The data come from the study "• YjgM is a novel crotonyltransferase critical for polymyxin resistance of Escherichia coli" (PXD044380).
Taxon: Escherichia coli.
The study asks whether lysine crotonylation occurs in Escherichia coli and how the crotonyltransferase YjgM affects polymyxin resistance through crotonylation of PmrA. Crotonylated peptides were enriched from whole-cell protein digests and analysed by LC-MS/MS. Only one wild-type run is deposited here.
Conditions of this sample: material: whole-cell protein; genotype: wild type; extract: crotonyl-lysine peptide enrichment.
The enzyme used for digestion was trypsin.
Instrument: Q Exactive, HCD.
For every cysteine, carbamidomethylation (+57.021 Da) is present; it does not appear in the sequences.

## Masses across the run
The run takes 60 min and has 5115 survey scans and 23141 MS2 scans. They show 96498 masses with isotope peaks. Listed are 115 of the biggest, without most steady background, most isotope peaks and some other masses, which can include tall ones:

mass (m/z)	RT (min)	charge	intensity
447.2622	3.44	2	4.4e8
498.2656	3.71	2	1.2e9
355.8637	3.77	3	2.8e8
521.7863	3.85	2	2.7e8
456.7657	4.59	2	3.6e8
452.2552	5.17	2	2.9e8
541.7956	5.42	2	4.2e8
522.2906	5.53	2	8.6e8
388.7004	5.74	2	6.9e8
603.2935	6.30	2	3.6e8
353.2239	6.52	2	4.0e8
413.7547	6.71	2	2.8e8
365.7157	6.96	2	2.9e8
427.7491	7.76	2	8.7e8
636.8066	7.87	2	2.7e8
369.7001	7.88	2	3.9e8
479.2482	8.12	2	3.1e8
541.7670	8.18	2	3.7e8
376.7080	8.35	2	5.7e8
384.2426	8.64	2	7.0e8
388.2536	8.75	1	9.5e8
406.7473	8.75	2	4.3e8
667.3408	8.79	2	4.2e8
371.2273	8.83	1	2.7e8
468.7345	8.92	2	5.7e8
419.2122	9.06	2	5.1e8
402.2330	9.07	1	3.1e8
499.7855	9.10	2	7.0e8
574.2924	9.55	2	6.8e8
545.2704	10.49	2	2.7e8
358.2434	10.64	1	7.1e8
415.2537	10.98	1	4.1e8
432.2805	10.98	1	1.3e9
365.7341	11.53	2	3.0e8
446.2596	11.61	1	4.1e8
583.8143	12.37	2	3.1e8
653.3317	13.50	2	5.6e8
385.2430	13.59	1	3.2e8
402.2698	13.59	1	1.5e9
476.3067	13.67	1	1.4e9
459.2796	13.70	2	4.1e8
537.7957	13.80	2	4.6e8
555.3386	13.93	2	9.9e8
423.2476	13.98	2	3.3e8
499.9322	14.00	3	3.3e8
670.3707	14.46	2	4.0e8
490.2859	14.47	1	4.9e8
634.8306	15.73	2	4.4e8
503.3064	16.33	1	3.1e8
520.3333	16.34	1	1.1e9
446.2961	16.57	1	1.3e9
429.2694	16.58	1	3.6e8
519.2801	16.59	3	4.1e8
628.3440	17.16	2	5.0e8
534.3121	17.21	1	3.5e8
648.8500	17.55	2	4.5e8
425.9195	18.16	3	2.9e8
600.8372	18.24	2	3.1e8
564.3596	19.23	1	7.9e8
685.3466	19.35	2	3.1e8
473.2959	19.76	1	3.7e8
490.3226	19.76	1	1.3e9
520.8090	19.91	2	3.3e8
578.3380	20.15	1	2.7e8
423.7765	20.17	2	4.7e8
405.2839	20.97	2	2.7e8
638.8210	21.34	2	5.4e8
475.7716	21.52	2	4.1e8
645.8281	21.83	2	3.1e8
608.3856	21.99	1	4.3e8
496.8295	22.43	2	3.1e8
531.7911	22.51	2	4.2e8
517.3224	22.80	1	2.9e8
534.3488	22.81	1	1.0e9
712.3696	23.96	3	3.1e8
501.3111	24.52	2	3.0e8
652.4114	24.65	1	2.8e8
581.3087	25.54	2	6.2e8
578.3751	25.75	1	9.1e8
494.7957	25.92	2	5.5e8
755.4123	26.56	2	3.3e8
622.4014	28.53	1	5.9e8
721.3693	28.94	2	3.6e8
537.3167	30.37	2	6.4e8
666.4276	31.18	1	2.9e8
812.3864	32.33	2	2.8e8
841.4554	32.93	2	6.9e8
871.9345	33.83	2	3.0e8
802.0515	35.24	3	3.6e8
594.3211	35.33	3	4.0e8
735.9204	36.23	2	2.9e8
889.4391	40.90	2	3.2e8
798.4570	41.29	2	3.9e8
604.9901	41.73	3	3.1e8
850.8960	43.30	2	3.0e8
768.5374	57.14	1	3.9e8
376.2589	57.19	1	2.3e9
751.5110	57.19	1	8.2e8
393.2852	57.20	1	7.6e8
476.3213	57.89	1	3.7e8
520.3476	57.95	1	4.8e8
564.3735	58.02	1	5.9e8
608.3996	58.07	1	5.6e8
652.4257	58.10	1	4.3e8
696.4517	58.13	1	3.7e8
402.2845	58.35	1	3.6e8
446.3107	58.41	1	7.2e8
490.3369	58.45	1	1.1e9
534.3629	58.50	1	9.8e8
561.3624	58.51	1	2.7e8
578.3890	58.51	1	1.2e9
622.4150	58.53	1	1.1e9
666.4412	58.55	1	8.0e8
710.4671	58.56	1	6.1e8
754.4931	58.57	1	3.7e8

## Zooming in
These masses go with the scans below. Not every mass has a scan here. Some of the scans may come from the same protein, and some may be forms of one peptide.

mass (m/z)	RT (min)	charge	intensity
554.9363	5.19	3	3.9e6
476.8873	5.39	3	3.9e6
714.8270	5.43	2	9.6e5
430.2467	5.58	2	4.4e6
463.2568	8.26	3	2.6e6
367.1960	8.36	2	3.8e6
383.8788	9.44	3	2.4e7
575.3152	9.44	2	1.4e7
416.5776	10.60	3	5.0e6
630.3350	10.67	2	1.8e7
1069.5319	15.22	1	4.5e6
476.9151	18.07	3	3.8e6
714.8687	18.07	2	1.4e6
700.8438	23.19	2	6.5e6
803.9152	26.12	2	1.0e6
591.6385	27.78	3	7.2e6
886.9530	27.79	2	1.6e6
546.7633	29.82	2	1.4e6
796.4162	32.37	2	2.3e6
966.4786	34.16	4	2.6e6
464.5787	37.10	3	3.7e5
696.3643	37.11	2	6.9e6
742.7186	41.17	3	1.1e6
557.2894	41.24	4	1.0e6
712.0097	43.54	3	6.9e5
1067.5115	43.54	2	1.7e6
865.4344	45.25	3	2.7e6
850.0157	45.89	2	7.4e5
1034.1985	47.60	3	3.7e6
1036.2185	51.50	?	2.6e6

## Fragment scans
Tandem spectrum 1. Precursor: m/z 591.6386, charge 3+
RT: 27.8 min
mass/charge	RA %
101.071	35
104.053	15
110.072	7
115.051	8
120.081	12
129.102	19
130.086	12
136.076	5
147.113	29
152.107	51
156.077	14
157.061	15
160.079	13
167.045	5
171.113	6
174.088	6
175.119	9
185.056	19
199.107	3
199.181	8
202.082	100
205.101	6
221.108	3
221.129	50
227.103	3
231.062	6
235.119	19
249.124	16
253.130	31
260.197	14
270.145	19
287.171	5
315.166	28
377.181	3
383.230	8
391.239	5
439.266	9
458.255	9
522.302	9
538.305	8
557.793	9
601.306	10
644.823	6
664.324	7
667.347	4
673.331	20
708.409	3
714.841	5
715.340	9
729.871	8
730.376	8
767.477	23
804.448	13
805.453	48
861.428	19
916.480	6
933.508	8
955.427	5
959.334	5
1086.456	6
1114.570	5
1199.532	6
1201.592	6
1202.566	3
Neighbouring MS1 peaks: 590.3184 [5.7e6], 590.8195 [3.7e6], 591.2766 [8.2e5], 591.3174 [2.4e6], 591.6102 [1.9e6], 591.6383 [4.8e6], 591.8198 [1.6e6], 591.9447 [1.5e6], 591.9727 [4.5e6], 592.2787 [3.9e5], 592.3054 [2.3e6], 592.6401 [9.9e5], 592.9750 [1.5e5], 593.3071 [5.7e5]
Peptide candidates: {"SNLLGSSGK[Crotonyl]GHEFMLK": 0.99}
Protein: Respiratory nitrate reductase 1 alpha chain (narG, P09152)
Fragment ions: 104.053 = Imm-M, 110.072 = Imm-H, 120.081 = Imm-F, 129.102 = y1-H2O, 130.086 = y1-NH3, 147.113 = y1, 171.113 = internal LG, 174.088 = a2, 185.056 = b2-NH3, 202.082 = b2, 260.197 = y2, 287.171 = a3, 315.166 = b3, 391.239 = y3, 538.305 = y4, 557.793 = y9(2+), 601.306 = y10(2+), 644.823 = y11(2+), 664.324 = y12-H2O(2+), 667.347 = y5, 673.331 = y12(2+), 729.871 = y13(2+), 730.376 = y13(2+) iso1, 861.428 = y7, 1114.570 = y9, 1201.592 = y10

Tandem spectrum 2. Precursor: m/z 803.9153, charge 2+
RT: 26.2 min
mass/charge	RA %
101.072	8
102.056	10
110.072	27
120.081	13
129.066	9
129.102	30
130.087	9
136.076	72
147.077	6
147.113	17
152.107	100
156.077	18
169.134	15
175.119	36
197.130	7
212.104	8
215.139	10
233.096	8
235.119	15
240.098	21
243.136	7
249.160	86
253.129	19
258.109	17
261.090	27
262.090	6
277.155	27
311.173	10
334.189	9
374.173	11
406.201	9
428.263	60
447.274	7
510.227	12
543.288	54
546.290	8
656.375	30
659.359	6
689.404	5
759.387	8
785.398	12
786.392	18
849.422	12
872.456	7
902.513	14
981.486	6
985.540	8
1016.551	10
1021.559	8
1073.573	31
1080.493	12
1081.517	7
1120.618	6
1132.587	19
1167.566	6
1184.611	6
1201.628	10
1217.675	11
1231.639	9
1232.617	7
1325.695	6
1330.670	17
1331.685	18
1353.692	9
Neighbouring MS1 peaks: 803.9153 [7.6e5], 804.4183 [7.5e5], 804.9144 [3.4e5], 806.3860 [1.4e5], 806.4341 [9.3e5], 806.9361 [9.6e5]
Peptide candidates: {"AGM[Oxidation]NPVDYTVK[Crotonyl]SLK": 0.40}
Protein: Respiratory nitrate reductase 1 alpha chain (narG, P09152), if the peptide is right
Fragment ions: 101.072 = a2, 129.066 = b2, 129.102 = y1-H2O, 130.087 = y1-NH3, 136.076 = Imm-Y, 147.113 = y1, 212.104 = b3-CH4SO, 759.387 = y13-H2O(2+), 1021.559 = y8, 1120.618 = y9, 1217.675 = y10

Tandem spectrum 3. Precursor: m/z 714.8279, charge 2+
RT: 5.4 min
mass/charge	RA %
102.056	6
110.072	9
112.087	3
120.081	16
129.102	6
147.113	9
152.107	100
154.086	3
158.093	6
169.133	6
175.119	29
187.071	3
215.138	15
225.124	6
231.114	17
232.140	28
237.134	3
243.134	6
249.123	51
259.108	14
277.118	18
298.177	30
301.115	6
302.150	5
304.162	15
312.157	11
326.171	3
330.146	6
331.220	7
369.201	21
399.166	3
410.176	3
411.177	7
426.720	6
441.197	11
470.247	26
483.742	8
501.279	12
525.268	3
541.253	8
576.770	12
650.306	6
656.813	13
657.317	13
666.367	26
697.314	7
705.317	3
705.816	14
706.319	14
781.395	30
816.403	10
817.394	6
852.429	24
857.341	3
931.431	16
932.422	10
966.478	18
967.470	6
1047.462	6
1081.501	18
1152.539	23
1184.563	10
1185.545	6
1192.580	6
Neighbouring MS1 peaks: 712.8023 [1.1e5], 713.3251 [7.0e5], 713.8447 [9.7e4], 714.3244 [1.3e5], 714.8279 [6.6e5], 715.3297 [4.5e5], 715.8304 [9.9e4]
Peptide candidates: {"EFADNADK[Crotonyl]THGR": 0.99}
Protein: Respiratory nitrate reductase 1 alpha chain (narG, P09152)
Fragment ions: 102.056 = a1, 110.072 = Imm-H, 112.087 = Imm-R-NH3, 120.081 = Imm-F, 158.093 = y1-NH3, 175.119 = y1, 187.071 = internal AD, 232.140 = y2, 249.123 = a2, 259.108 = b2-H2O, 277.118 = b2, 298.177 = internal K[Crotonyl]T, 301.115 = internal ADN, 312.157 = internal DK[Crotonyl], 330.146 = b3-H2O, 369.201 = y3, 426.720 = y7(2+), 470.247 = y4, 483.742 = y8(2+), 541.253 = y9(2+), 576.770 = y10(2+), 650.306 = y11(2+), 666.367 = y5, 705.816 = prec-H2O(2+), 706.319 = prec-NH3(2+), 781.395 = y6, 852.429 = y7, 966.478 = y8, 1081.501 = y9, 1152.539 = y10

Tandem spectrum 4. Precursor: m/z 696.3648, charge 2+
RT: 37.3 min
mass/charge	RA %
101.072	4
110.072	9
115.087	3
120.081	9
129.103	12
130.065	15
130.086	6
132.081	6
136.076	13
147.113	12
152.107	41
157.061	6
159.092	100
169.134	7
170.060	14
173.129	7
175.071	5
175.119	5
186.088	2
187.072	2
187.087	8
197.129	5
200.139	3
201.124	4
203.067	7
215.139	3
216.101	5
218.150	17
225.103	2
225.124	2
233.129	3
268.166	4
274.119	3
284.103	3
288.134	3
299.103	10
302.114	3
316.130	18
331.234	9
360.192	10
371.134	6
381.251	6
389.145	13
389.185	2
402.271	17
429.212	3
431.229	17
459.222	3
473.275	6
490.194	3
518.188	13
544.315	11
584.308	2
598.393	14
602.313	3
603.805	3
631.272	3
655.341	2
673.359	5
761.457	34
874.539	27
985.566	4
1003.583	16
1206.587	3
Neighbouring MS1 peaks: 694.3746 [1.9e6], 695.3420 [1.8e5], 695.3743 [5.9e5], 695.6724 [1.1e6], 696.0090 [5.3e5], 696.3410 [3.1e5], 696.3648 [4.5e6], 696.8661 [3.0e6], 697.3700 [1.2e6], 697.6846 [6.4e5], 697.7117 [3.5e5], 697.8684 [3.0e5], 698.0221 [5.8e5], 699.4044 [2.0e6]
Peptide candidates: {"SDWEIYK[Crotonyl]AIAK": 0.99}
Protein: Respiratory nitrate reductase 1 alpha chain (narG, P09152)
Fragment ions: 129.103 = y1-H2O, 130.086 = y1-NH3, 136.076 = Imm-Y, 147.113 = y1, 159.092 = Imm-W, 175.071 = a2, 200.139 = y2-H2O, 201.124 = y2-NH3, 203.067 = b2, 218.150 = y2, 268.166 = internal K[Crotonyl]A, 274.119 = internal DW-CO, 288.134 = internal WE-CO, 302.114 = internal DW, 316.130 = internal WE, 331.234 = y3, 360.192 = internal YK[Crotonyl], 371.134 = b3-H2O, 381.251 = internal K[Crotonyl]AI, 389.145 = b3, 402.271 = y4, 429.212 = internal WEI, 431.229 = internal YK[Crotonyl]A, 473.275 = internal IYK[Crotonyl], 490.194 = a4, 518.188 = b4, 544.315 = internal IYK[Crotonyl]A, 598.393 = y5, 631.272 = b5, 761.457 = y6, 874.539 = y7, 985.566 = y8-H2O, 1003.583 = y8

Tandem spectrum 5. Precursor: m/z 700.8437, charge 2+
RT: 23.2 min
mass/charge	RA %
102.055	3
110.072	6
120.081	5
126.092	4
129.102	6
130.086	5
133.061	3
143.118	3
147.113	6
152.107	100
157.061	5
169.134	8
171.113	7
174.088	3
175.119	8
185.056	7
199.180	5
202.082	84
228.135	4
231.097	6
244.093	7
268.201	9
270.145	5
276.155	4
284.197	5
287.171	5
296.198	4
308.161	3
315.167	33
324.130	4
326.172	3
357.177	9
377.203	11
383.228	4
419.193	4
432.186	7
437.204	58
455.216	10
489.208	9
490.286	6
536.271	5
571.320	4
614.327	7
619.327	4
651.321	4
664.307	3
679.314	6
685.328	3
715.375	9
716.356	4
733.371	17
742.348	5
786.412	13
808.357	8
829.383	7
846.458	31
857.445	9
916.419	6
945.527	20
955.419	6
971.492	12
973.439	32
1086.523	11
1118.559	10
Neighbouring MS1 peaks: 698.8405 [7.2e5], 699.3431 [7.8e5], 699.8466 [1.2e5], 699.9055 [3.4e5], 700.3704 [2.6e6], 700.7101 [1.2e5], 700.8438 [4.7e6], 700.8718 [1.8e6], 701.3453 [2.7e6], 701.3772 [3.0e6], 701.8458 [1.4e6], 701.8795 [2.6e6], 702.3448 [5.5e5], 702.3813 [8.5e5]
Relative to scan 1, the neutral mass is about 372.22 Da lighter. Shared peaks include that scan's b2 and b3. Shifted by that mass: that scan's y7 to 489.208 (y4 here), y9 to 742.348 (y6 here), y10 to 829.383 (y7 here).
Peptide candidates: {"SNLLGSSGK[Crotonyl]GHEF": 0.90}
Protein: Respiratory nitrate reductase 1 alpha chain (narG, P09152)
Fragment ions: 102.055 = Imm-E, 110.072 = Imm-H, 120.081 = Imm-F, 174.088 = a2, 185.056 = b2-NH3, 202.082 = b2, 284.197 = internal LLG, 287.171 = a3, 315.167 = b3, 324.130 = internal GHE, 432.186 = y3, 489.208 = y4, 685.328 = y5, 716.356 = b8, 742.348 = y6, 829.383 = y7, 916.419 = y8, 955.419 = y9-H2O, 973.439 = y9, 1086.523 = y10

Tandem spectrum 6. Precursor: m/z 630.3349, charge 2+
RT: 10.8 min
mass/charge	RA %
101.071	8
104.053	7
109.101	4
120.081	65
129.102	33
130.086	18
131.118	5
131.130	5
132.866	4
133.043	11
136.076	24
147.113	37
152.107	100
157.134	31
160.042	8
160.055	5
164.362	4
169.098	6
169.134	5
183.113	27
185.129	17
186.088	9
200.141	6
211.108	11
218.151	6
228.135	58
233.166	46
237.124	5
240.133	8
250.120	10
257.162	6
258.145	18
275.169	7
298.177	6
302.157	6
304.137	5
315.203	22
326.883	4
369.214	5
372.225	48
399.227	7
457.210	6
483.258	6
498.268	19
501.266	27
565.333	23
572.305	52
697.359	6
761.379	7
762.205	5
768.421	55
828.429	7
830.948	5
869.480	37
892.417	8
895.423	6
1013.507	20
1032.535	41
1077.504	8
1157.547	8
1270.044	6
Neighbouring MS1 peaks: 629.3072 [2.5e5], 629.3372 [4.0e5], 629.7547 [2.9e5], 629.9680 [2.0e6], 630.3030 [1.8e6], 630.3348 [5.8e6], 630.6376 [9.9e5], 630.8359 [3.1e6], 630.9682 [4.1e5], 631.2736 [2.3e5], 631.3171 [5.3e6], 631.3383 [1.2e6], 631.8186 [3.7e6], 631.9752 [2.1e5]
Peptide candidates: {"LNYTK[Crotonyl]AEGPAK": 0.99}
Protein: Respiratory nitrate reductase 1 alpha chain (narG, P09152)
Fragment ions: 129.102 = y1-H2O, 130.086 = y1-NH3, 136.076 = Imm-Y, 147.113 = y1, 169.098 = internal PA, 200.141 = a2, 211.108 = b2-NH3, 218.151 = y2, 228.135 = b2, 298.177 = y3-NH3, 315.203 = y3, 369.214 = internal TK[Crotonyl]A, 372.225 = y4, 483.258 = y5-H2O, 501.266 = y5, 572.305 = y6, 768.421 = y7, 869.480 = y8, 1032.535 = y9

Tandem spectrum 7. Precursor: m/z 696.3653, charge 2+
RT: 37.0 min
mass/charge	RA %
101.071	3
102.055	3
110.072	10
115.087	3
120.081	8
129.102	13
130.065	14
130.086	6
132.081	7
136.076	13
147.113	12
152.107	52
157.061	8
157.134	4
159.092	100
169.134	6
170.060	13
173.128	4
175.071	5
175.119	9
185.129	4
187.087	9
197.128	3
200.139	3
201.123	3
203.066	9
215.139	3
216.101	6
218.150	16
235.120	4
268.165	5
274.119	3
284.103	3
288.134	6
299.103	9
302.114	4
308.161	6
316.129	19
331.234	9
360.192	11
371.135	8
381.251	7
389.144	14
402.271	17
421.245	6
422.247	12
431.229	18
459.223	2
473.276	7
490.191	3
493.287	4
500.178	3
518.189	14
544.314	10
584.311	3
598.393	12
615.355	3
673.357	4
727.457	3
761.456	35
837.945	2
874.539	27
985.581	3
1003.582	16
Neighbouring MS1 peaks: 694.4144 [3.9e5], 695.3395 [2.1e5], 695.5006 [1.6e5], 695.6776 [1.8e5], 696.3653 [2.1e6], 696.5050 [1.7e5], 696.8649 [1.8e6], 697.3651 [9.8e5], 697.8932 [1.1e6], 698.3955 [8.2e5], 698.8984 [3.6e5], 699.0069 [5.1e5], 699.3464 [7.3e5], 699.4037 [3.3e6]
Same precursor as scan 4 and at about the same time. Shared peaks include scan 4's y1, y2, y3, y4, y5, y6, y7 and y8.
Peptide candidates: {"SDWEIYK[Crotonyl]AIAK": 0.99}
Protein: Respiratory nitrate reductase 1 alpha chain (narG, P09152)
Fragment ions: 102.055 = Imm-E, 129.102 = y1-H2O, 130.086 = y1-NH3, 136.076 = Imm-Y, 147.113 = y1, 157.134 = internal AI-CO, 159.092 = Imm-W, 175.071 = a2, 185.129 = internal AI, 200.139 = y2-H2O, 201.123 = y2-NH3, 203.066 = b2, 218.150 = y2, 268.165 = internal K[Crotonyl]A, 274.119 = internal DW-CO, 288.134 = internal WE-CO, 302.114 = internal DW, 316.129 = internal WE, 331.234 = y3, 360.192 = internal YK[Crotonyl], 371.135 = b3-H2O, 381.251 = internal K[Crotonyl]AI, 389.144 = b3, 402.271 = y4, 431.229 = internal YK[Crotonyl]A, 473.276 = internal IYK[Crotonyl], 490.191 = a4, 493.287 = y8-H2O(2+), 500.178 = b4-H2O, 518.189 = b4, 544.314 = internal IYK[Crotonyl]A, 598.393 = y5, 761.456 = y6, 874.539 = y7, 985.581 = y8-H2O, 1003.582 = y8

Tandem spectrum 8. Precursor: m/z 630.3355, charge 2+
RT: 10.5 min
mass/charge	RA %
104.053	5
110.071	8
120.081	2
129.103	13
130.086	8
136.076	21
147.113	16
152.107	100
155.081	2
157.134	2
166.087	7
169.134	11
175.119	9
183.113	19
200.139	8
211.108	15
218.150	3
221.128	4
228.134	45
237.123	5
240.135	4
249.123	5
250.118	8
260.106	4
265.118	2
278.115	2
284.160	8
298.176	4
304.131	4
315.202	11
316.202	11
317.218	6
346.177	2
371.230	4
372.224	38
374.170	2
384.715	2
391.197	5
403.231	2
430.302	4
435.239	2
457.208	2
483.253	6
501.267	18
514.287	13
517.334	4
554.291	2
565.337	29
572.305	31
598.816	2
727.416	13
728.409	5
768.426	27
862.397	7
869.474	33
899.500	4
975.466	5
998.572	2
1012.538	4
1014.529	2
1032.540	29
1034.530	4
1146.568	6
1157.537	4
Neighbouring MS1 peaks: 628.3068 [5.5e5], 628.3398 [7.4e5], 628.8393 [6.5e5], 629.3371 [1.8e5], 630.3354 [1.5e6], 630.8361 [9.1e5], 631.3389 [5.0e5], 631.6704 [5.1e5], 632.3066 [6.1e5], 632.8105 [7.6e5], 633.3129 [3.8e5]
The same precursor as scan 6 and at about the same time. The peaks in common include scan 6's y2, y3, y4, y5, y6, y7, y8 and y9.
Peptide candidates: {"LNYTK[Crotonyl]AEGPAK": 0.99}
Protein: Respiratory nitrate reductase 1 alpha chain (narG, P09152)
Fragment ions: 129.103 = y1-H2O, 130.086 = y1-NH3, 136.076 = Imm-Y, 147.113 = y1, 155.081 = internal GP, 200.139 = a2, 211.108 = b2-NH3, 218.150 = y2, 228.134 = b2, 237.123 = internal YT-CO, 250.118 = internal NY-CO, 265.118 = internal YT, 278.115 = internal NY, 298.176 = y3-NH3, 315.202 = y3, 372.224 = y4, 374.170 = b3-NH3, 384.715 = y7(2+), 391.197 = b3, 435.239 = y8(2+), 483.253 = y5-H2O, 501.267 = y5, 554.291 = y6-H2O, 572.305 = y6, 768.426 = y7, 869.474 = y8, 1014.529 = y9-H2O, 1032.540 = y9, 1146.568 = y10

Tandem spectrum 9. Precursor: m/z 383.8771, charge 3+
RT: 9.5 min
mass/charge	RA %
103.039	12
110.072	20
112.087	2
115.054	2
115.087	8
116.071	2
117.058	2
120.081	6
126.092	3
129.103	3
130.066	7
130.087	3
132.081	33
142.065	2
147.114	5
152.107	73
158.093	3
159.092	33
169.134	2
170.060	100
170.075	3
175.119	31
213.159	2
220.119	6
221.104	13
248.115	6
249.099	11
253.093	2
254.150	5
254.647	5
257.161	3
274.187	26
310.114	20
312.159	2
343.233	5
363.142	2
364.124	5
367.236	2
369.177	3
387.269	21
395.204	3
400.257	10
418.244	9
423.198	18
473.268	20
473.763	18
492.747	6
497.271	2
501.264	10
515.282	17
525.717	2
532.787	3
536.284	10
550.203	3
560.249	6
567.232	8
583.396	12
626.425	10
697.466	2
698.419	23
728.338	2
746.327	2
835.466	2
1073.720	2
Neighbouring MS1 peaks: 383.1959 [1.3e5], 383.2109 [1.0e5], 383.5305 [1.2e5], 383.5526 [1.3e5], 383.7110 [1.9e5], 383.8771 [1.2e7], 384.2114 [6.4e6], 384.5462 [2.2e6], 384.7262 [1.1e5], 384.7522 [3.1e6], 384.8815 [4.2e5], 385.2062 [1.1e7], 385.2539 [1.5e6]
Peptide candidates: {"WQHDK[Crotonyl]IVR": 0.99}
Protein: Respiratory nitrate reductase 1 alpha chain (narG, P09152)
Fragment ions: 110.072 = Imm-H, 112.087 = Imm-R-NH3, 158.093 = y1-NH3, 159.092 = Imm-W, 175.119 = y1, 257.161 = y2-NH3, 274.187 = y2, 387.269 = y3, 418.244 = y6(2+), 473.268 = y7-H2O(2+), 473.763 = y7-NH3(2+), 550.203 = b4-NH3, 567.232 = b4, 583.396 = y4, 698.419 = y5, 746.327 = b5-NH3

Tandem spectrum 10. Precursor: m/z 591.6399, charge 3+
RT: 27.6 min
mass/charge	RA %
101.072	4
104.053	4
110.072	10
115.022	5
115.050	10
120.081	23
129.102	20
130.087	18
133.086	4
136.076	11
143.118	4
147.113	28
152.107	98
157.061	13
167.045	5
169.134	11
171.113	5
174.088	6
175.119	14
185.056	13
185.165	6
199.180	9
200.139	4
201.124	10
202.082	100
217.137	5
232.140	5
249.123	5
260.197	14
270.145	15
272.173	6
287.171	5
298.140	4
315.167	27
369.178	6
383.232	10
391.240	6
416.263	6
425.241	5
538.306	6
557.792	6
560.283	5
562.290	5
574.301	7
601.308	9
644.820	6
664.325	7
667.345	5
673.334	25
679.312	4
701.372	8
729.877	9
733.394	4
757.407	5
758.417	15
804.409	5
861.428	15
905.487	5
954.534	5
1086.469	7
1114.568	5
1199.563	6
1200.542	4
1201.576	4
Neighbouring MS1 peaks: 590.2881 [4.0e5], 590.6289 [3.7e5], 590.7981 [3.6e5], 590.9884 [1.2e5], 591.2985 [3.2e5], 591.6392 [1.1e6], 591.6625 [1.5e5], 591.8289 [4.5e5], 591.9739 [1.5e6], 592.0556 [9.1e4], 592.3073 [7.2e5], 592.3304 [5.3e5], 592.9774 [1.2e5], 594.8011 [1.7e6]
The same precursor as scan 1 and at about the same time. Recurring here: scan 1's y5, y7, y9, y9(2+), y10(2+), y11(2+), y12(2+) and y13(2+).
Peptide candidates: {"SNLLGSSGK[Crotonyl]GHEFMLK": 0.99}
Protein: Respiratory nitrate reductase 1 alpha chain (narG, P09152)
Fragment ions: 104.053 = Imm-M, 110.072 = Imm-H, 120.081 = Imm-F, 129.102 = y1-H2O, 130.087 = y1-NH3, 143.118 = internal LG-CO, 147.113 = y1, 171.113 = internal LG, 174.088 = a2, 185.056 = b2-NH3, 202.082 = b2, 260.197 = y2, 287.171 = a3, 298.140 = b3-NH3, 315.167 = b3, 391.240 = y3, 538.306 = y4, 557.792 = y9(2+), 601.308 = y10(2+), 644.820 = y11(2+), 664.325 = y12-H2O(2+), 667.345 = y5, 673.334 = y12(2+), 729.877 = y13(2+), 804.409 = y6, 861.428 = y7, 1114.568 = y9

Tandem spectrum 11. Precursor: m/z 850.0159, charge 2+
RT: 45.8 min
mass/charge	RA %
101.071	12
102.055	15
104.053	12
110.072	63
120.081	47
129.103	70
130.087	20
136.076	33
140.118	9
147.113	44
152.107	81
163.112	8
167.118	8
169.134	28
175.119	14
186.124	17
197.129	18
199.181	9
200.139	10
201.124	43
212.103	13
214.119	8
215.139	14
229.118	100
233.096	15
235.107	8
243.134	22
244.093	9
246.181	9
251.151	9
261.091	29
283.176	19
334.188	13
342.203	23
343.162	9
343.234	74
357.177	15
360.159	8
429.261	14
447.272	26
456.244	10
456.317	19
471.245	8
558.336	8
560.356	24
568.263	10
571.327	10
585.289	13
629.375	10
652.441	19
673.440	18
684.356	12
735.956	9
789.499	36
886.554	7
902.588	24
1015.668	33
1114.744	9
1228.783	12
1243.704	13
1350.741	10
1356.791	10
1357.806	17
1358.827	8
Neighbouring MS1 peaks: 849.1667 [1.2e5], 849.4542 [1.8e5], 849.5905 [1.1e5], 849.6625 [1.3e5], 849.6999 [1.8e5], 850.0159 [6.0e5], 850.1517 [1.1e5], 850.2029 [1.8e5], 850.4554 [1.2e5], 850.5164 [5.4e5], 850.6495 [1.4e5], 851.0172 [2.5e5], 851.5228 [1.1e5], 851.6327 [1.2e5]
Peptide candidates: {"VELENVLLHK[Crotonyl]LPVK": 0.90}
Protein: Respiratory nitrate reductase 1 alpha chain (narG, P09152)
Fragment ions: 102.055 = Imm-E, 110.072 = Imm-H, 129.103 = y1-H2O, 130.087 = y1-NH3, 147.113 = y1, 169.134 = internal PV-CO, 186.124 = internal NV-CO, 197.129 = internal PV, 201.124 = a2, 214.119 = internal NV, 215.139 = internal EL-CO, 229.118 = b2, 243.134 = internal EL, 244.093 = internal EN, 246.181 = y2, 251.151 = internal LH, 334.188 = internal HK[Crotonyl], 342.203 = b3, 343.162 = internal ENV, 343.234 = y3, 357.177 = internal LEN, 447.272 = internal LHK[Crotonyl], 456.244 = internal LENV, 456.317 = y4, 471.245 = b4, 560.356 = internal LLHK[Crotonyl], 568.263 = b5-NH3, 585.289 = b5, 652.441 = y5, 684.356 = b6, 735.956 = y12(2+), 789.499 = y6, 902.588 = y7, 1015.668 = y8, 1114.744 = y9, 1228.783 = y10, 1243.704 = b10, 1356.791 = b11, 1357.806 = b11 iso1

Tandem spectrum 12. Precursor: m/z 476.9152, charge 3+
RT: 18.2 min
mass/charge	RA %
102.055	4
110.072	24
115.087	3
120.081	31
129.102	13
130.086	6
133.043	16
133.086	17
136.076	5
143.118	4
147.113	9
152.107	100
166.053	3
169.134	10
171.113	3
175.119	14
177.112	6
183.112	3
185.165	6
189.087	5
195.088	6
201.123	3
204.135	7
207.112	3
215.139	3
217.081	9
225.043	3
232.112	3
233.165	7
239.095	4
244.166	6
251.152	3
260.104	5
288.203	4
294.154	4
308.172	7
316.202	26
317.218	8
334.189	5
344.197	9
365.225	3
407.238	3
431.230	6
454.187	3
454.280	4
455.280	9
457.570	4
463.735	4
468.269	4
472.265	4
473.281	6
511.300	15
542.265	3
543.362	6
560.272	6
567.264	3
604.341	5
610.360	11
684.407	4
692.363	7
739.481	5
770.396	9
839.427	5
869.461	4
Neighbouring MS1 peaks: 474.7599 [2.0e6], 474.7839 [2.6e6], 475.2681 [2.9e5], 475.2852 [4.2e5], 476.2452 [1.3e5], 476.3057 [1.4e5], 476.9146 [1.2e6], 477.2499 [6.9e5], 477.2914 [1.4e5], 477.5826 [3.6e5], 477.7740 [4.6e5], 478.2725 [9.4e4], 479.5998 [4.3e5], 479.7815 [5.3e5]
Peptide candidates: {"K[Crotonyl]FSEVCVGHLGK": 0.99}
Protein: Respiratory nitrate reductase 1 alpha chain (narG, P09152)
Fragment ions: 102.055 = Imm-E, 110.072 = Imm-H, 120.081 = Imm-F, 129.102 = y1-H2O, 130.086 = y1-NH3, 133.043 = Imm-C(cam), 147.113 = y1, 169.134 = a1, 204.135 = y2, 207.112 = b3-H2O(2+), 294.154 = internal VGH, 308.172 = internal GHL, 316.202 = a2, 317.218 = y3, 344.197 = b2, 407.238 = internal VGHL, 431.230 = b3, 454.187 = internal CVGH, 454.280 = y4, 511.300 = y5, 542.265 = b4-H2O, 560.272 = b4, 770.396 = y7, 869.461 = y8

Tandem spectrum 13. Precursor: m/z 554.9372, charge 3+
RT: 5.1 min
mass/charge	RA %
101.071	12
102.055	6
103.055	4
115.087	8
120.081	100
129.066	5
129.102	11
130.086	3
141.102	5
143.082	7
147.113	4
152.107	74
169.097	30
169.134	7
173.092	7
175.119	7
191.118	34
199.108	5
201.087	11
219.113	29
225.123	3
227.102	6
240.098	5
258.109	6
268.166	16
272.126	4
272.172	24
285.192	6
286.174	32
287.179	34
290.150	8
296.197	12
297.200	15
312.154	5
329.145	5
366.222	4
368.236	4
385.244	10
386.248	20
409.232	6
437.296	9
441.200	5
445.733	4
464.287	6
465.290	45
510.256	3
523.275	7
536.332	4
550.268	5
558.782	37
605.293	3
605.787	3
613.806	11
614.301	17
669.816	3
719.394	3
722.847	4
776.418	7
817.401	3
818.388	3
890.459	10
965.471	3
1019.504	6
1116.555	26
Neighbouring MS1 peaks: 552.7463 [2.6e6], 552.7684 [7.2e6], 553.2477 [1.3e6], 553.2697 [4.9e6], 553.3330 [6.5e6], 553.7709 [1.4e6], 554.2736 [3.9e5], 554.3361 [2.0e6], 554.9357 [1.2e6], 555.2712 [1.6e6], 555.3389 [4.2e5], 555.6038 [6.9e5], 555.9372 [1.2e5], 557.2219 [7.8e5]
Peptide candidates: {"FAAEQPENGK[Crotonyl]NHPR": 0.99}
Protein: Respiratory nitrate reductase 1 alpha chain (narG, P09152)
Fragment ions: 101.071 = Imm-Q, 102.055 = Imm-E, 115.087 = internal AA-CO, 120.081 = Imm-F, 143.082 = internal AA, 173.092 = internal AE-CO, 175.119 = y1, 191.118 = a2, 199.108 = internal PE-CO, 201.087 = internal AE, 219.113 = b2, 227.102 = internal PE, 240.098 = internal EQ-H2O, 258.109 = internal EQ, 272.126 = internal AAE, 272.172 = y2, 290.150 = b3, 329.145 = internal AEQ, 409.232 = y3, 445.733 = y7(2+), 510.256 = y8(2+), 523.275 = y4, 550.268 = y9-NH3(2+), 558.782 = y9(2+), 613.806 = y10-H2O(2+), 614.301 = y10-NH3(2+), 719.394 = y5, 722.847 = y12(2+), 776.418 = y6, 890.459 = y7, 1019.504 = y8, 1116.555 = y9

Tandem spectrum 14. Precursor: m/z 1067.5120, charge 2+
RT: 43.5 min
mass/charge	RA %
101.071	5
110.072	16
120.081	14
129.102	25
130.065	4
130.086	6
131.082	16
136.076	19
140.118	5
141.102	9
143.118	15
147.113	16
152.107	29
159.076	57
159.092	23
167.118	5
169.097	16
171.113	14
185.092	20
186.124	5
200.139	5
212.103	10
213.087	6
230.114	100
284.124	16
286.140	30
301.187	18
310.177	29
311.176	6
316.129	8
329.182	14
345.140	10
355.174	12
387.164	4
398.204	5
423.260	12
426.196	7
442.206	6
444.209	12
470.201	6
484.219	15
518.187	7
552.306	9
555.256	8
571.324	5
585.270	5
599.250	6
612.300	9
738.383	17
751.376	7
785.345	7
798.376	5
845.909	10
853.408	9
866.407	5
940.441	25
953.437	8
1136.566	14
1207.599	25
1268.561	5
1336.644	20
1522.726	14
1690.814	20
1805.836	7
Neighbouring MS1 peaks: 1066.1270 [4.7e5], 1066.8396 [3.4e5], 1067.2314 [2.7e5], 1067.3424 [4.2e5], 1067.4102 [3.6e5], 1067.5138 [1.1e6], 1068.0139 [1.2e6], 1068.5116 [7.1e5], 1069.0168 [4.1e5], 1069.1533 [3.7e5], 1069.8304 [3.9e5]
Peptide candidates: {"SAAVDPAWEAK[Crotonyl]SDWEIYK": 0.90}
Protein: Respiratory nitrate reductase 1 alpha chain (narG, P09152)
Fragment ions: 129.102 = y1-H2O, 130.086 = y1-NH3, 131.082 = a2, 136.076 = Imm-Y, 141.102 = internal PA-CO, 143.118 = internal AV-CO, 147.113 = y1, 159.076 = b2, 159.092 = Imm-W, 169.097 = internal PA, 171.113 = internal AV, 185.092 = internal DP-CO, 212.103 = b3-H2O, 213.087 = internal DP, 230.114 = b3, 284.124 = internal DPA, 286.140 = internal AVD, 301.187 = a4, 310.177 = y2, 316.129 = internal WE, 329.182 = b4, 355.174 = internal PAW, 387.164 = internal AWE, 423.260 = y3, 426.196 = b5-H2O, 444.209 = b5, 470.201 = internal DPAW, 484.219 = internal PAWE, 518.187 = internal SDWE, 552.306 = y4, 555.256 = internal PAWEA, 585.270 = internal K[Crotonyl]SDW, 612.300 = b7, 738.383 = y5, 751.376 = internal PAWEAK[Crotonyl], 798.376 = b8, 845.909 = y13(2+), 853.408 = y6, 940.441 = y7, 1136.566 = y8, 1207.599 = y9, 1336.644 = y10, 1522.726 = y11, 1690.814 = y13, 1805.836 = y14

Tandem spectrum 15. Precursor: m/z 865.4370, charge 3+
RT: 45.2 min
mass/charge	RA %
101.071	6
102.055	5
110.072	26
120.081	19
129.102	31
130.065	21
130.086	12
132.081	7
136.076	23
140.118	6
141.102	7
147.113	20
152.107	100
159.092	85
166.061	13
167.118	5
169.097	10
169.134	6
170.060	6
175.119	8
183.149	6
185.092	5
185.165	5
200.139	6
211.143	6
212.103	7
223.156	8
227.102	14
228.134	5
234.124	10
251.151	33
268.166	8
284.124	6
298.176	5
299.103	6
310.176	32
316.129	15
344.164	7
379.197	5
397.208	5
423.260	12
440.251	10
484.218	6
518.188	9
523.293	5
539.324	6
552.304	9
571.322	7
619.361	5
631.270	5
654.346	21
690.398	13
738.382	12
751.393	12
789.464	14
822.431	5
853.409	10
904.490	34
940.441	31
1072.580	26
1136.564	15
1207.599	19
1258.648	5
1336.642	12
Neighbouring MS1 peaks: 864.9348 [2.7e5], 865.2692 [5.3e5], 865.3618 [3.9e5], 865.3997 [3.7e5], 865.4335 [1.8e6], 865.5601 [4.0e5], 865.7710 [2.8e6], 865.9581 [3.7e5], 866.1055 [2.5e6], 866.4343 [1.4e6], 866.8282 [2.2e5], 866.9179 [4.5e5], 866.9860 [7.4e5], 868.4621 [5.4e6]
Relative to scan 14, this peptide measures about 460.28 Da heavier. The peaks in common include scan 14's y3, y4, y5, y6, y7, y8, y9 and y10. Shifted by that mass: scan 14's b2 to 619.361 (b6 here), b3 to 690.398 (b7 here), b4 to 789.464 (b8 here), b5 to 904.490 (b9 here), b7 to 1072.580 (b11 here).
Peptide candidates: {"IHPLSAAVDPAWEAK[Crotonyl]SDWEIYK": 0.90}
Protein: Respiratory nitrate reductase 1 alpha chain (narG, P09152)
Fragment ions: 102.055 = Imm-E, 110.072 = Imm-H, 129.102 = y1-H2O, 130.086 = y1-NH3, 136.076 = Imm-Y, 141.102 = internal PA-CO, 147.113 = y1, 159.092 = Imm-W, 169.097 = internal PA, 183.149 = internal PL-CO, 211.143 = internal PL, 223.156 = a2, 251.151 = b2, 268.166 = internal AK[Crotonyl], 284.124 = internal DPA, 298.176 = internal PLS, 310.176 = y2, 316.129 = internal WE, 379.197 = internal EAK[Crotonyl]-H2O, 397.208 = internal EAK[Crotonyl], 423.260 = y3, 440.251 = internal PLSAA, 484.218 = internal PAWE, 518.188 = internal SDWE, 552.304 = y4, 619.361 = b6, 690.398 = b7, 738.382 = y5, 789.464 = b8, 853.409 = y6, 904.490 = b9, 940.441 = y7, 1072.580 = b11, 1136.564 = y8, 1207.599 = y9, 1258.648 = b12, 1336.642 = y10

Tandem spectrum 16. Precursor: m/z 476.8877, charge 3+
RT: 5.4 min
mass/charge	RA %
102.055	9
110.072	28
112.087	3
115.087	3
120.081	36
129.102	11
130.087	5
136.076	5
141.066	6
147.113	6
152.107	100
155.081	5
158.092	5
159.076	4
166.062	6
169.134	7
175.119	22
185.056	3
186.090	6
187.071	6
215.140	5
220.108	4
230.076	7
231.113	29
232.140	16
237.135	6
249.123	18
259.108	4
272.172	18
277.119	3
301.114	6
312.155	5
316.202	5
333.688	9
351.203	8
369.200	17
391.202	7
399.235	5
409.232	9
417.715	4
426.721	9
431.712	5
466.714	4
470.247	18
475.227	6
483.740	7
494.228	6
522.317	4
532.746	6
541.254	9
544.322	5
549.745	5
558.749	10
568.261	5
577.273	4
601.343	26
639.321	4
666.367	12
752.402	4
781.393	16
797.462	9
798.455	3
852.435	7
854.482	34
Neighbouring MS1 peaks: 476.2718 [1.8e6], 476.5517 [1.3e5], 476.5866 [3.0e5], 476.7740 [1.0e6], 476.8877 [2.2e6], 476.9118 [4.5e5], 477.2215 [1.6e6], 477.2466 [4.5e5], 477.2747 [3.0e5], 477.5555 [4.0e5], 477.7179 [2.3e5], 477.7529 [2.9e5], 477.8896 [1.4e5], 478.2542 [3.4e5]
Same neutral mass as scan 3, in a different charge state and at about the same time. Shared peaks include scan 3's y3, y4, y5, y6, y7, y7(2+), y8(2+) and y9(2+).
Peptide candidates: {"EFADNADK[Crotonyl]THGR": 0.99}
Protein: Respiratory nitrate reductase 1 alpha chain (narG, P09152)
Fragment ions: 102.055 = a1, 110.072 = Imm-H, 112.087 = Imm-R-NH3, 120.081 = Imm-F, 158.092 = y1-NH3, 159.076 = internal AD-CO, 175.119 = y1, 187.071 = internal AD, 230.076 = internal DN, 232.140 = y2, 249.123 = a2, 259.108 = b2-H2O, 277.119 = b2, 301.114 = internal ADN, 312.155 = internal DK[Crotonyl], 333.688 = y5(2+), 369.200 = y3, 391.202 = y6(2+), 417.715 = y7-H2O(2+), 426.721 = y7(2+), 470.247 = y4, 475.227 = y8-NH3(2+), 483.740 = y8(2+), 532.746 = y9-NH3(2+), 541.254 = y9(2+), 568.261 = y10-NH3(2+), 666.367 = y5, 781.393 = y6, 852.435 = y7

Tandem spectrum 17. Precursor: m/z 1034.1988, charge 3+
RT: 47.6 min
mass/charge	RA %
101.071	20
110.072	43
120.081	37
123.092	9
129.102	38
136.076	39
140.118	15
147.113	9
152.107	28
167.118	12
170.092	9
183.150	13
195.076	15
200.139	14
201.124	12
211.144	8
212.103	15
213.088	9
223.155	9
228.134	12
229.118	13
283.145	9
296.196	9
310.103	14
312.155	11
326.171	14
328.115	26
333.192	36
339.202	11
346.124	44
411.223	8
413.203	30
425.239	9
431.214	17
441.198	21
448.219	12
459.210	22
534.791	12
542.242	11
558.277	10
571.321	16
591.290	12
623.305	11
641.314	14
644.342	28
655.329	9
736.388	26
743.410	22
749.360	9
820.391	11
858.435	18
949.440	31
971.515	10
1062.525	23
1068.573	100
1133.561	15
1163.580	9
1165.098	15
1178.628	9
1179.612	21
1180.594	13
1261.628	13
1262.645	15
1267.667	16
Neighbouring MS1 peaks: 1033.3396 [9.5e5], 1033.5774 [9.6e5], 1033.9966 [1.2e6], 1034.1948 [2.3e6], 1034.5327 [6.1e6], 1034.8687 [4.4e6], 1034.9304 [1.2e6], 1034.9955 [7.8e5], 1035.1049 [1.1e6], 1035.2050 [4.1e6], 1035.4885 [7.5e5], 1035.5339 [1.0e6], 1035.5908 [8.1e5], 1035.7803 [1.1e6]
Peptide candidates: {"ETDIVTLPIQHDSAAELAQPLDVK[Crotonyl]DWK": 0.99}
Protein: Respiratory nitrate reductase 1 alpha chain (narG, P09152)
Fragment ions: 101.071 = Imm-Q, 110.072 = Imm-H, 129.102 = y1-H2O, 147.113 = y1, 183.150 = internal LP-CO, 201.124 = internal VT, 211.144 = internal LP, 213.088 = b2-H2O, 229.118 = internal DI, 296.196 = internal VK[Crotonyl], 312.155 = internal K[Crotonyl]D, 326.171 = internal PLD, 328.115 = b3-H2O, 333.192 = y2, 339.202 = internal PIQ, 346.124 = b3, 411.223 = internal DVK[Crotonyl], 425.239 = internal PLDV, 431.214 = a4, 441.198 = b4-H2O, 448.219 = y3, 459.210 = b4, 534.791 = y8(2+), 558.277 = b5, 591.290 = internal PIQHD, 641.314 = b6-H2O, 644.342 = y4, 736.388 = internal PLDVK[Crotonyl]D, 743.410 = y5, 858.435 = y6, 971.515 = y7, 1068.573 = y8, 1165.098 = y20(2+), 1178.628 = y9-H2O, 1267.667 = y10

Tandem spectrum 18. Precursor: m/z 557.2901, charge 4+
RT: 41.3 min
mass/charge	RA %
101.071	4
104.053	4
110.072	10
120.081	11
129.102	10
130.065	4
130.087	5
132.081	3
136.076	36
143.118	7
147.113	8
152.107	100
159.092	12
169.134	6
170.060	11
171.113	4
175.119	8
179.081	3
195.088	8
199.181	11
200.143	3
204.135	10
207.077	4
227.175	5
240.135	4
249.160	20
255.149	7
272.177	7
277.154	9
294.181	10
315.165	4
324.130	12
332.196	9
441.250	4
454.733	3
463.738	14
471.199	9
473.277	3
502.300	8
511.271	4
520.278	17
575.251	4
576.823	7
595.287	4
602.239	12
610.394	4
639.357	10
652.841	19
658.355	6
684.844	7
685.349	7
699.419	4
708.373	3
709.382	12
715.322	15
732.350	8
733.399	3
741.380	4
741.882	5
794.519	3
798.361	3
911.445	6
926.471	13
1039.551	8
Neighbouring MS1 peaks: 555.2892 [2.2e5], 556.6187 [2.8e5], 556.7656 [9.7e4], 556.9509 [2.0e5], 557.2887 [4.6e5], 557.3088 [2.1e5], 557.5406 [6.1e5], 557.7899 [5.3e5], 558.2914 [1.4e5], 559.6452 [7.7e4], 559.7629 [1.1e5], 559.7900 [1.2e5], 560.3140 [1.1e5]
Peptide candidates: {"GHEFMLK[Crotonyl]YLLGTEHGIQGK": 0.99}
Protein: Respiratory nitrate reductase 1 alpha chain (narG, P09152)
Fragment ions: 101.071 = Imm-Q, 104.053 = Imm-M, 110.072 = Imm-H, 120.081 = Imm-F, 129.102 = y1-H2O, 130.087 = y1-NH3, 136.076 = Imm-Y, 143.118 = internal LG-CO, 147.113 = y1, 171.113 = internal LG, 195.088 = b2, 199.181 = internal LL-CO, 204.135 = y2, 227.175 = internal LL, 249.160 = internal YL-CO, 277.154 = internal YL, 315.165 = y3-NH3, 324.130 = b3, 332.196 = y3, 441.250 = internal MLK[Crotonyl], 454.733 = y9-H2O(2+), 463.738 = y9(2+), 471.199 = b4, 473.277 = internal LK[Crotonyl]Y, 502.300 = y5, 511.271 = y10-H2O(2+), 520.278 = y10(2+), 576.823 = y11(2+), 602.239 = b5, 639.357 = y6, 658.355 = y12(2+), 715.322 = b6, 911.445 = b7, 926.471 = y9, 1039.551 = y10

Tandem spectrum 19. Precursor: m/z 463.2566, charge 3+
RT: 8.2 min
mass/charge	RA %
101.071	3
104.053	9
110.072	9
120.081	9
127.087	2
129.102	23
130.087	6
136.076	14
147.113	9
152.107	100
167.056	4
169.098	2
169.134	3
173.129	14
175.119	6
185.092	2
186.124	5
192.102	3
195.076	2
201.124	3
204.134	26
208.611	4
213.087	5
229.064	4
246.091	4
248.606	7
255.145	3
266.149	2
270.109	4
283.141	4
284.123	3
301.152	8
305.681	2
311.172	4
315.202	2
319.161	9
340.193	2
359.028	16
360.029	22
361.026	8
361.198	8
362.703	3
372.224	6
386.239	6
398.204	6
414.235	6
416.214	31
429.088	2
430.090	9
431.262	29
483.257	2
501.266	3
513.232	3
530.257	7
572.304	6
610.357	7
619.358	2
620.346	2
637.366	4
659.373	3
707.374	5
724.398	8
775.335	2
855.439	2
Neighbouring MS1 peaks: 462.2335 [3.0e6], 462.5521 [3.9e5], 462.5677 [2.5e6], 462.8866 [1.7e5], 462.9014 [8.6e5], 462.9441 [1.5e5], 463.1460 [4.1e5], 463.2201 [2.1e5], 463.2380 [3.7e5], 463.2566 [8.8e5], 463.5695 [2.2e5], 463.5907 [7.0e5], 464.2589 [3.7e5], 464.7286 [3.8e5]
Against scan 8, the neutral mass is about 128.09 Da heavier. The peaks in common include scan 8's y1, y3, y4, y5 and y6.
Peptide candidates: {"K[Crotonyl]LNYTKAEGPAK": 0.55, "KLNYTK[Crotonyl]AEGPAK": 0.35}
Protein: Respiratory nitrate reductase 1 alpha chain (narG, P09152)
Fragment ions (top candidate): 129.102 = y1-H2O, 130.087 = y1-NH3, 136.076 = Imm-Y, 147.113 = y1, 169.134 = a1, 201.124 = y2-NH3, 315.202 = y3, 372.224 = y4, 483.257 = y5-H2O, 501.266 = y5, 572.304 = y6

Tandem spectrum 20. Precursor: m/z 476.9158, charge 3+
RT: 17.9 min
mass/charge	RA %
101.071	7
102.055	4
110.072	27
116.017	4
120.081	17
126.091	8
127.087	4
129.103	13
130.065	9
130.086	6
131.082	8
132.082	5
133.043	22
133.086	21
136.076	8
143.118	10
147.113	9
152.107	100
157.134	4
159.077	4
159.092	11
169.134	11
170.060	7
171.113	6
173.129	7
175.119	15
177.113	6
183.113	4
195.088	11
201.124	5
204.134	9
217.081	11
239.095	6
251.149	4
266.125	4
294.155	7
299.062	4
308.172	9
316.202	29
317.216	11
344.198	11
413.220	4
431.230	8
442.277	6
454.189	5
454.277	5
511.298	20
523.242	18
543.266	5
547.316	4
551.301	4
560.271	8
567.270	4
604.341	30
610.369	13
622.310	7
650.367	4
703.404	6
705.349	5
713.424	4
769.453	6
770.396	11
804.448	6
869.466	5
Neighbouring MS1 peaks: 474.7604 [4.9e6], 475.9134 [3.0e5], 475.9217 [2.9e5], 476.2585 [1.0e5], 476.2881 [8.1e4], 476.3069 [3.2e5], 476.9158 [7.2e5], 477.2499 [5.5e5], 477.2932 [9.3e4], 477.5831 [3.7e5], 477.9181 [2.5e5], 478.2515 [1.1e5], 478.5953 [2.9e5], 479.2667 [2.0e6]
Same precursor as scan 12 and at about the same time. The peaks in common include scan 12's b4, y1, y2, y3, y4, y5, y7 and y8.
Peptide candidates: {"K[Crotonyl]FSEVCVGHLGK": 0.99}
Protein: Respiratory nitrate reductase 1 alpha chain (narG, P09152)
Fragment ions: 102.055 = Imm-E, 110.072 = Imm-H, 120.081 = Imm-F, 129.103 = y1-H2O, 130.086 = y1-NH3, 133.043 = Imm-C(cam), 147.113 = y1, 169.134 = a1, 204.134 = y2, 294.155 = internal VGH, 308.172 = internal GHL, 316.202 = a2, 317.216 = y3, 344.198 = b2, 413.220 = b3-H2O, 431.230 = b3, 454.189 = internal CVGH, 454.277 = y4, 511.298 = y5, 560.271 = b4, 610.369 = y6, 770.396 = y7, 869.466 = y8

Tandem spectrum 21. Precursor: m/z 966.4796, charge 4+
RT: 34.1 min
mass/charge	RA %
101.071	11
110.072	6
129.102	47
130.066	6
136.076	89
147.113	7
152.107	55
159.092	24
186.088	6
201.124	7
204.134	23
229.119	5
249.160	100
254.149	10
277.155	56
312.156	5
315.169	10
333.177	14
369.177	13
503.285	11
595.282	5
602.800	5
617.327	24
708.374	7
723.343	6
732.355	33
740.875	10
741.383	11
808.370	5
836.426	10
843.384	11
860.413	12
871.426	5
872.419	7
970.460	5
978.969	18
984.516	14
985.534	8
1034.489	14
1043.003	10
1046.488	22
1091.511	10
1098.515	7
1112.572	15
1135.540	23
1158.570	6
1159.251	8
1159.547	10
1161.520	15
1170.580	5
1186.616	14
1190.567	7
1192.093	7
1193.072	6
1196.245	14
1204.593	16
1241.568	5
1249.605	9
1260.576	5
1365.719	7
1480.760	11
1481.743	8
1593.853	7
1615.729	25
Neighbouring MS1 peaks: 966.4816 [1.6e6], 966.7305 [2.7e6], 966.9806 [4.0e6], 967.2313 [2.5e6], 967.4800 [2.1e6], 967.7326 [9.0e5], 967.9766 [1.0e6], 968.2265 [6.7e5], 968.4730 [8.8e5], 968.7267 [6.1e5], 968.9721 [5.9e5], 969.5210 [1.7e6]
Peptide candidates: {"YLLGTEHGIQGK[Crotonyl]DLGQQGGVKPEEVDWQDNGLEGK": 0.99}
Protein: Respiratory nitrate reductase 1 alpha chain (narG, P09152)
Fragment ions: 101.071 = Imm-Q, 110.072 = Imm-H, 129.102 = y1-H2O, 136.076 = Imm-Y, 147.113 = y1, 159.092 = Imm-W, 186.088 = internal QG, 201.124 = internal DL-CO, 204.134 = y2, 229.119 = internal DL, 249.160 = a2, 254.149 = internal GK[Crotonyl], 277.155 = b2, 312.156 = internal K[Crotonyl]D, 315.169 = y3-H2O, 333.177 = y3, 369.177 = internal GK[Crotonyl]D, 503.285 = y5, 617.327 = y6, 732.355 = y7, 740.875 = b13(2+), 741.383 = b13(2+) iso1, 808.370 = y14(2+), 843.384 = y8-NH3, 860.413 = y8, 871.426 = b8, 872.419 = y15(2+), 970.460 = y18-NH3(2+), 978.969 = y18(2+), 984.516 = b9, 1034.489 = y19-NH3(2+), 1043.003 = y19(2+), 1046.488 = y9, 1098.515 = y20-NH3(2+), 1112.572 = b10, 1135.540 = y21(2+), 1158.570 = y32(3+), 1161.520 = y10, 1192.093 = y22(2+), 1196.245 = y33(3+), 1249.605 = y23(2+), 1260.576 = y11, 1365.719 = b12, 1480.760 = b13, 1593.853 = b14, 1615.729 = y14

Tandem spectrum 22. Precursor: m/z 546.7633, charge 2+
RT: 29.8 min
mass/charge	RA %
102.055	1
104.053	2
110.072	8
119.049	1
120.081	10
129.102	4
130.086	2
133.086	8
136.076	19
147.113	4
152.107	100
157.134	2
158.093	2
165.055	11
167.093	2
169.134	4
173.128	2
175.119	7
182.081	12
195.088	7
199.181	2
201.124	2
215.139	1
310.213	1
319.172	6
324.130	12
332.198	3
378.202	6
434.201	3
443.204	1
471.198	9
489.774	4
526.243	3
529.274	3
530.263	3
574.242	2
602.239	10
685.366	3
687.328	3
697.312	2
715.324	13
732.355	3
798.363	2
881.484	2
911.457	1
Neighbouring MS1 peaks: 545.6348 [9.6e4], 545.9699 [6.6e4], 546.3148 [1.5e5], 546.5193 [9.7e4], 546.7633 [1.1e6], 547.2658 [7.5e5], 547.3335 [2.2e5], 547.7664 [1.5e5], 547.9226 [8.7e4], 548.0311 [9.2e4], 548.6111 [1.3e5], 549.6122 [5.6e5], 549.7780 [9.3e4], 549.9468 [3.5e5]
Against scan 18, the neutral mass is about 1133.62 Da lighter. Shared peaks include that scan's b2, b3, b4, b5 and b6.
Peptide candidates: {"GHEFMLK[Crotonyl]Y": 0.90}
Protein: Respiratory nitrate reductase 1 alpha chain (narG, P09152)
Fragment ions: 102.055 = Imm-E, 104.053 = Imm-M, 110.072 = Imm-H, 120.081 = Imm-F, 136.076 = Imm-Y, 167.093 = a2, 182.081 = y1, 195.088 = b2, 324.130 = b3, 378.202 = y2, 443.204 = a4, 471.198 = b4, 574.242 = a5, 602.239 = b5, 687.328 = a6, 697.312 = b6-H2O, 715.324 = b6

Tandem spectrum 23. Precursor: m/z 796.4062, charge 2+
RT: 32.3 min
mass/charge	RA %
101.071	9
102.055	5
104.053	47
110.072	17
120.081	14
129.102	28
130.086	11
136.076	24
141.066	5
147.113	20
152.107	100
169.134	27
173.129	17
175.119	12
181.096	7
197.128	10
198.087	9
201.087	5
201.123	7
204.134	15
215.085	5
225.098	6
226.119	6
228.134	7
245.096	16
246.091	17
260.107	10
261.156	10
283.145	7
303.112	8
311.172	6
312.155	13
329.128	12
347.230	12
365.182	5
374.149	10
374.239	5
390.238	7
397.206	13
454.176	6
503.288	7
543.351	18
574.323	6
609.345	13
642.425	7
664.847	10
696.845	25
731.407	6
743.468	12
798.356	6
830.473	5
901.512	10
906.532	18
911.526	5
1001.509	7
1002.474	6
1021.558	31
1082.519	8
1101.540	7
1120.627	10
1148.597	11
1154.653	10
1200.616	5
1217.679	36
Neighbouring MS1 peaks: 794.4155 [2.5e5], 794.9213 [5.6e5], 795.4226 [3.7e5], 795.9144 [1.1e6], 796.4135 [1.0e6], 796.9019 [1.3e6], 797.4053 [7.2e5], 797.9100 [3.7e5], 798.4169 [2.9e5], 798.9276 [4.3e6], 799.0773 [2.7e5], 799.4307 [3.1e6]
Peptide candidates: {"AGMN[Deamidated]PVDYTVK[Crotonyl]SLK": 0.60, "AGMNPVDYTVK[Crotonyl]SLK via the M+1 peak": 0.30}
Protein: Respiratory nitrate reductase 1 alpha chain (narG, P09152)
Fragment ions (top candidate): 101.071 = a2, 104.053 = Imm-M, 129.102 = y1-H2O, 130.086 = y1-NH3, 136.076 = Imm-Y, 147.113 = y1, 260.107 = b3, 312.155 = internal N[Deamidated]PV, 347.230 = y3, 454.176 = b5-H2O, 543.351 = y4, 609.345 = y10(2+), 642.425 = y5, 743.468 = y6, 906.532 = y7, 1021.558 = y8, 1120.627 = y9, 1217.679 = y10

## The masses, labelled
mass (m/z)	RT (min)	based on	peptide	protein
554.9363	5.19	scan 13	FAAEQPENGK[Crotonyl]NHPR	narG
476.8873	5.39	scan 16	EFADNADK[Crotonyl]THGR	narG
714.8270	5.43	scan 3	EFADNADK[Crotonyl]THGR	narG
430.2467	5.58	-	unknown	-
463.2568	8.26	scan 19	K[Crotonyl]LNYTKAEGPAK (site uncertain)	narG
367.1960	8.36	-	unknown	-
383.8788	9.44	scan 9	WQHDK[Crotonyl]IVR	narG
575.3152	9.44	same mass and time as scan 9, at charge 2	WQHDK[Crotonyl]IVR	narG
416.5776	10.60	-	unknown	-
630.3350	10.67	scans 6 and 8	LNYTK[Crotonyl]AEGPAK	narG
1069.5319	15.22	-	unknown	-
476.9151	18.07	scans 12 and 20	K[Crotonyl]FSEVCVGHLGK	narG
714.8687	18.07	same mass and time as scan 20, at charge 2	K[Crotonyl]FSEVCVGHLGK	narG
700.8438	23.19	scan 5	SNLLGSSGK[Crotonyl]GHEF	narG
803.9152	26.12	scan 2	AGM[Oxidation]NPVDYTVK[Crotonyl]SLK (only a guess)	narG, if the peptide is right
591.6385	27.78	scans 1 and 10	SNLLGSSGK[Crotonyl]GHEFMLK	narG
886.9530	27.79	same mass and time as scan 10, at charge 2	SNLLGSSGK[Crotonyl]GHEFMLK	narG
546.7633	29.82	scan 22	GHEFMLK[Crotonyl]Y	narG
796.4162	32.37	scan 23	AGMN[Deamidated]PVDYTVK[Crotonyl]SLK (uncertain)	narG
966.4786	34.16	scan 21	YLLGTEHGIQGK[Crotonyl]DLGQQGGVKPEEVDWQDNGLEGK	narG
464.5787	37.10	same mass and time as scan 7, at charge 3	SDWEIYK[Crotonyl]AIAK	narG
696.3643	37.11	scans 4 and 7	SDWEIYK[Crotonyl]AIAK	narG
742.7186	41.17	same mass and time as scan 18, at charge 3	GHEFMLK[Crotonyl]YLLGTEHGIQGK	narG
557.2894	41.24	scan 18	GHEFMLK[Crotonyl]YLLGTEHGIQGK	narG
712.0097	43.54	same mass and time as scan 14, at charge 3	SAAVDPAWEAK[Crotonyl]SDWEIYK	narG
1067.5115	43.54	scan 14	SAAVDPAWEAK[Crotonyl]SDWEIYK	narG
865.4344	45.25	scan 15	IHPLSAAVDPAWEAK[Crotonyl]SDWEIYK	narG
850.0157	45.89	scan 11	VELENVLLHK[Crotonyl]LPVK	narG
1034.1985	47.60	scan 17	ETDIVTLPIQHDSAAELAQPLDVK[Crotonyl]DWK	narG
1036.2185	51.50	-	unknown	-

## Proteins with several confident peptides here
- Scans 1, 3, 4, 5, 6, 7, 8, 9, 10, 11, 12, 13, 14, 15, 16, 17, 18, 19, 20, 21, 22 and 23: 17 peptides of Respiratory nitrate reductase 1 alpha chain (narG, P09152). These scans cover residues 40-47, 446-459, 525-536, 676-689, 695-708, 715-765, 807-871 and 930-941 of its 1247 residues. Scan 2 may belong here too.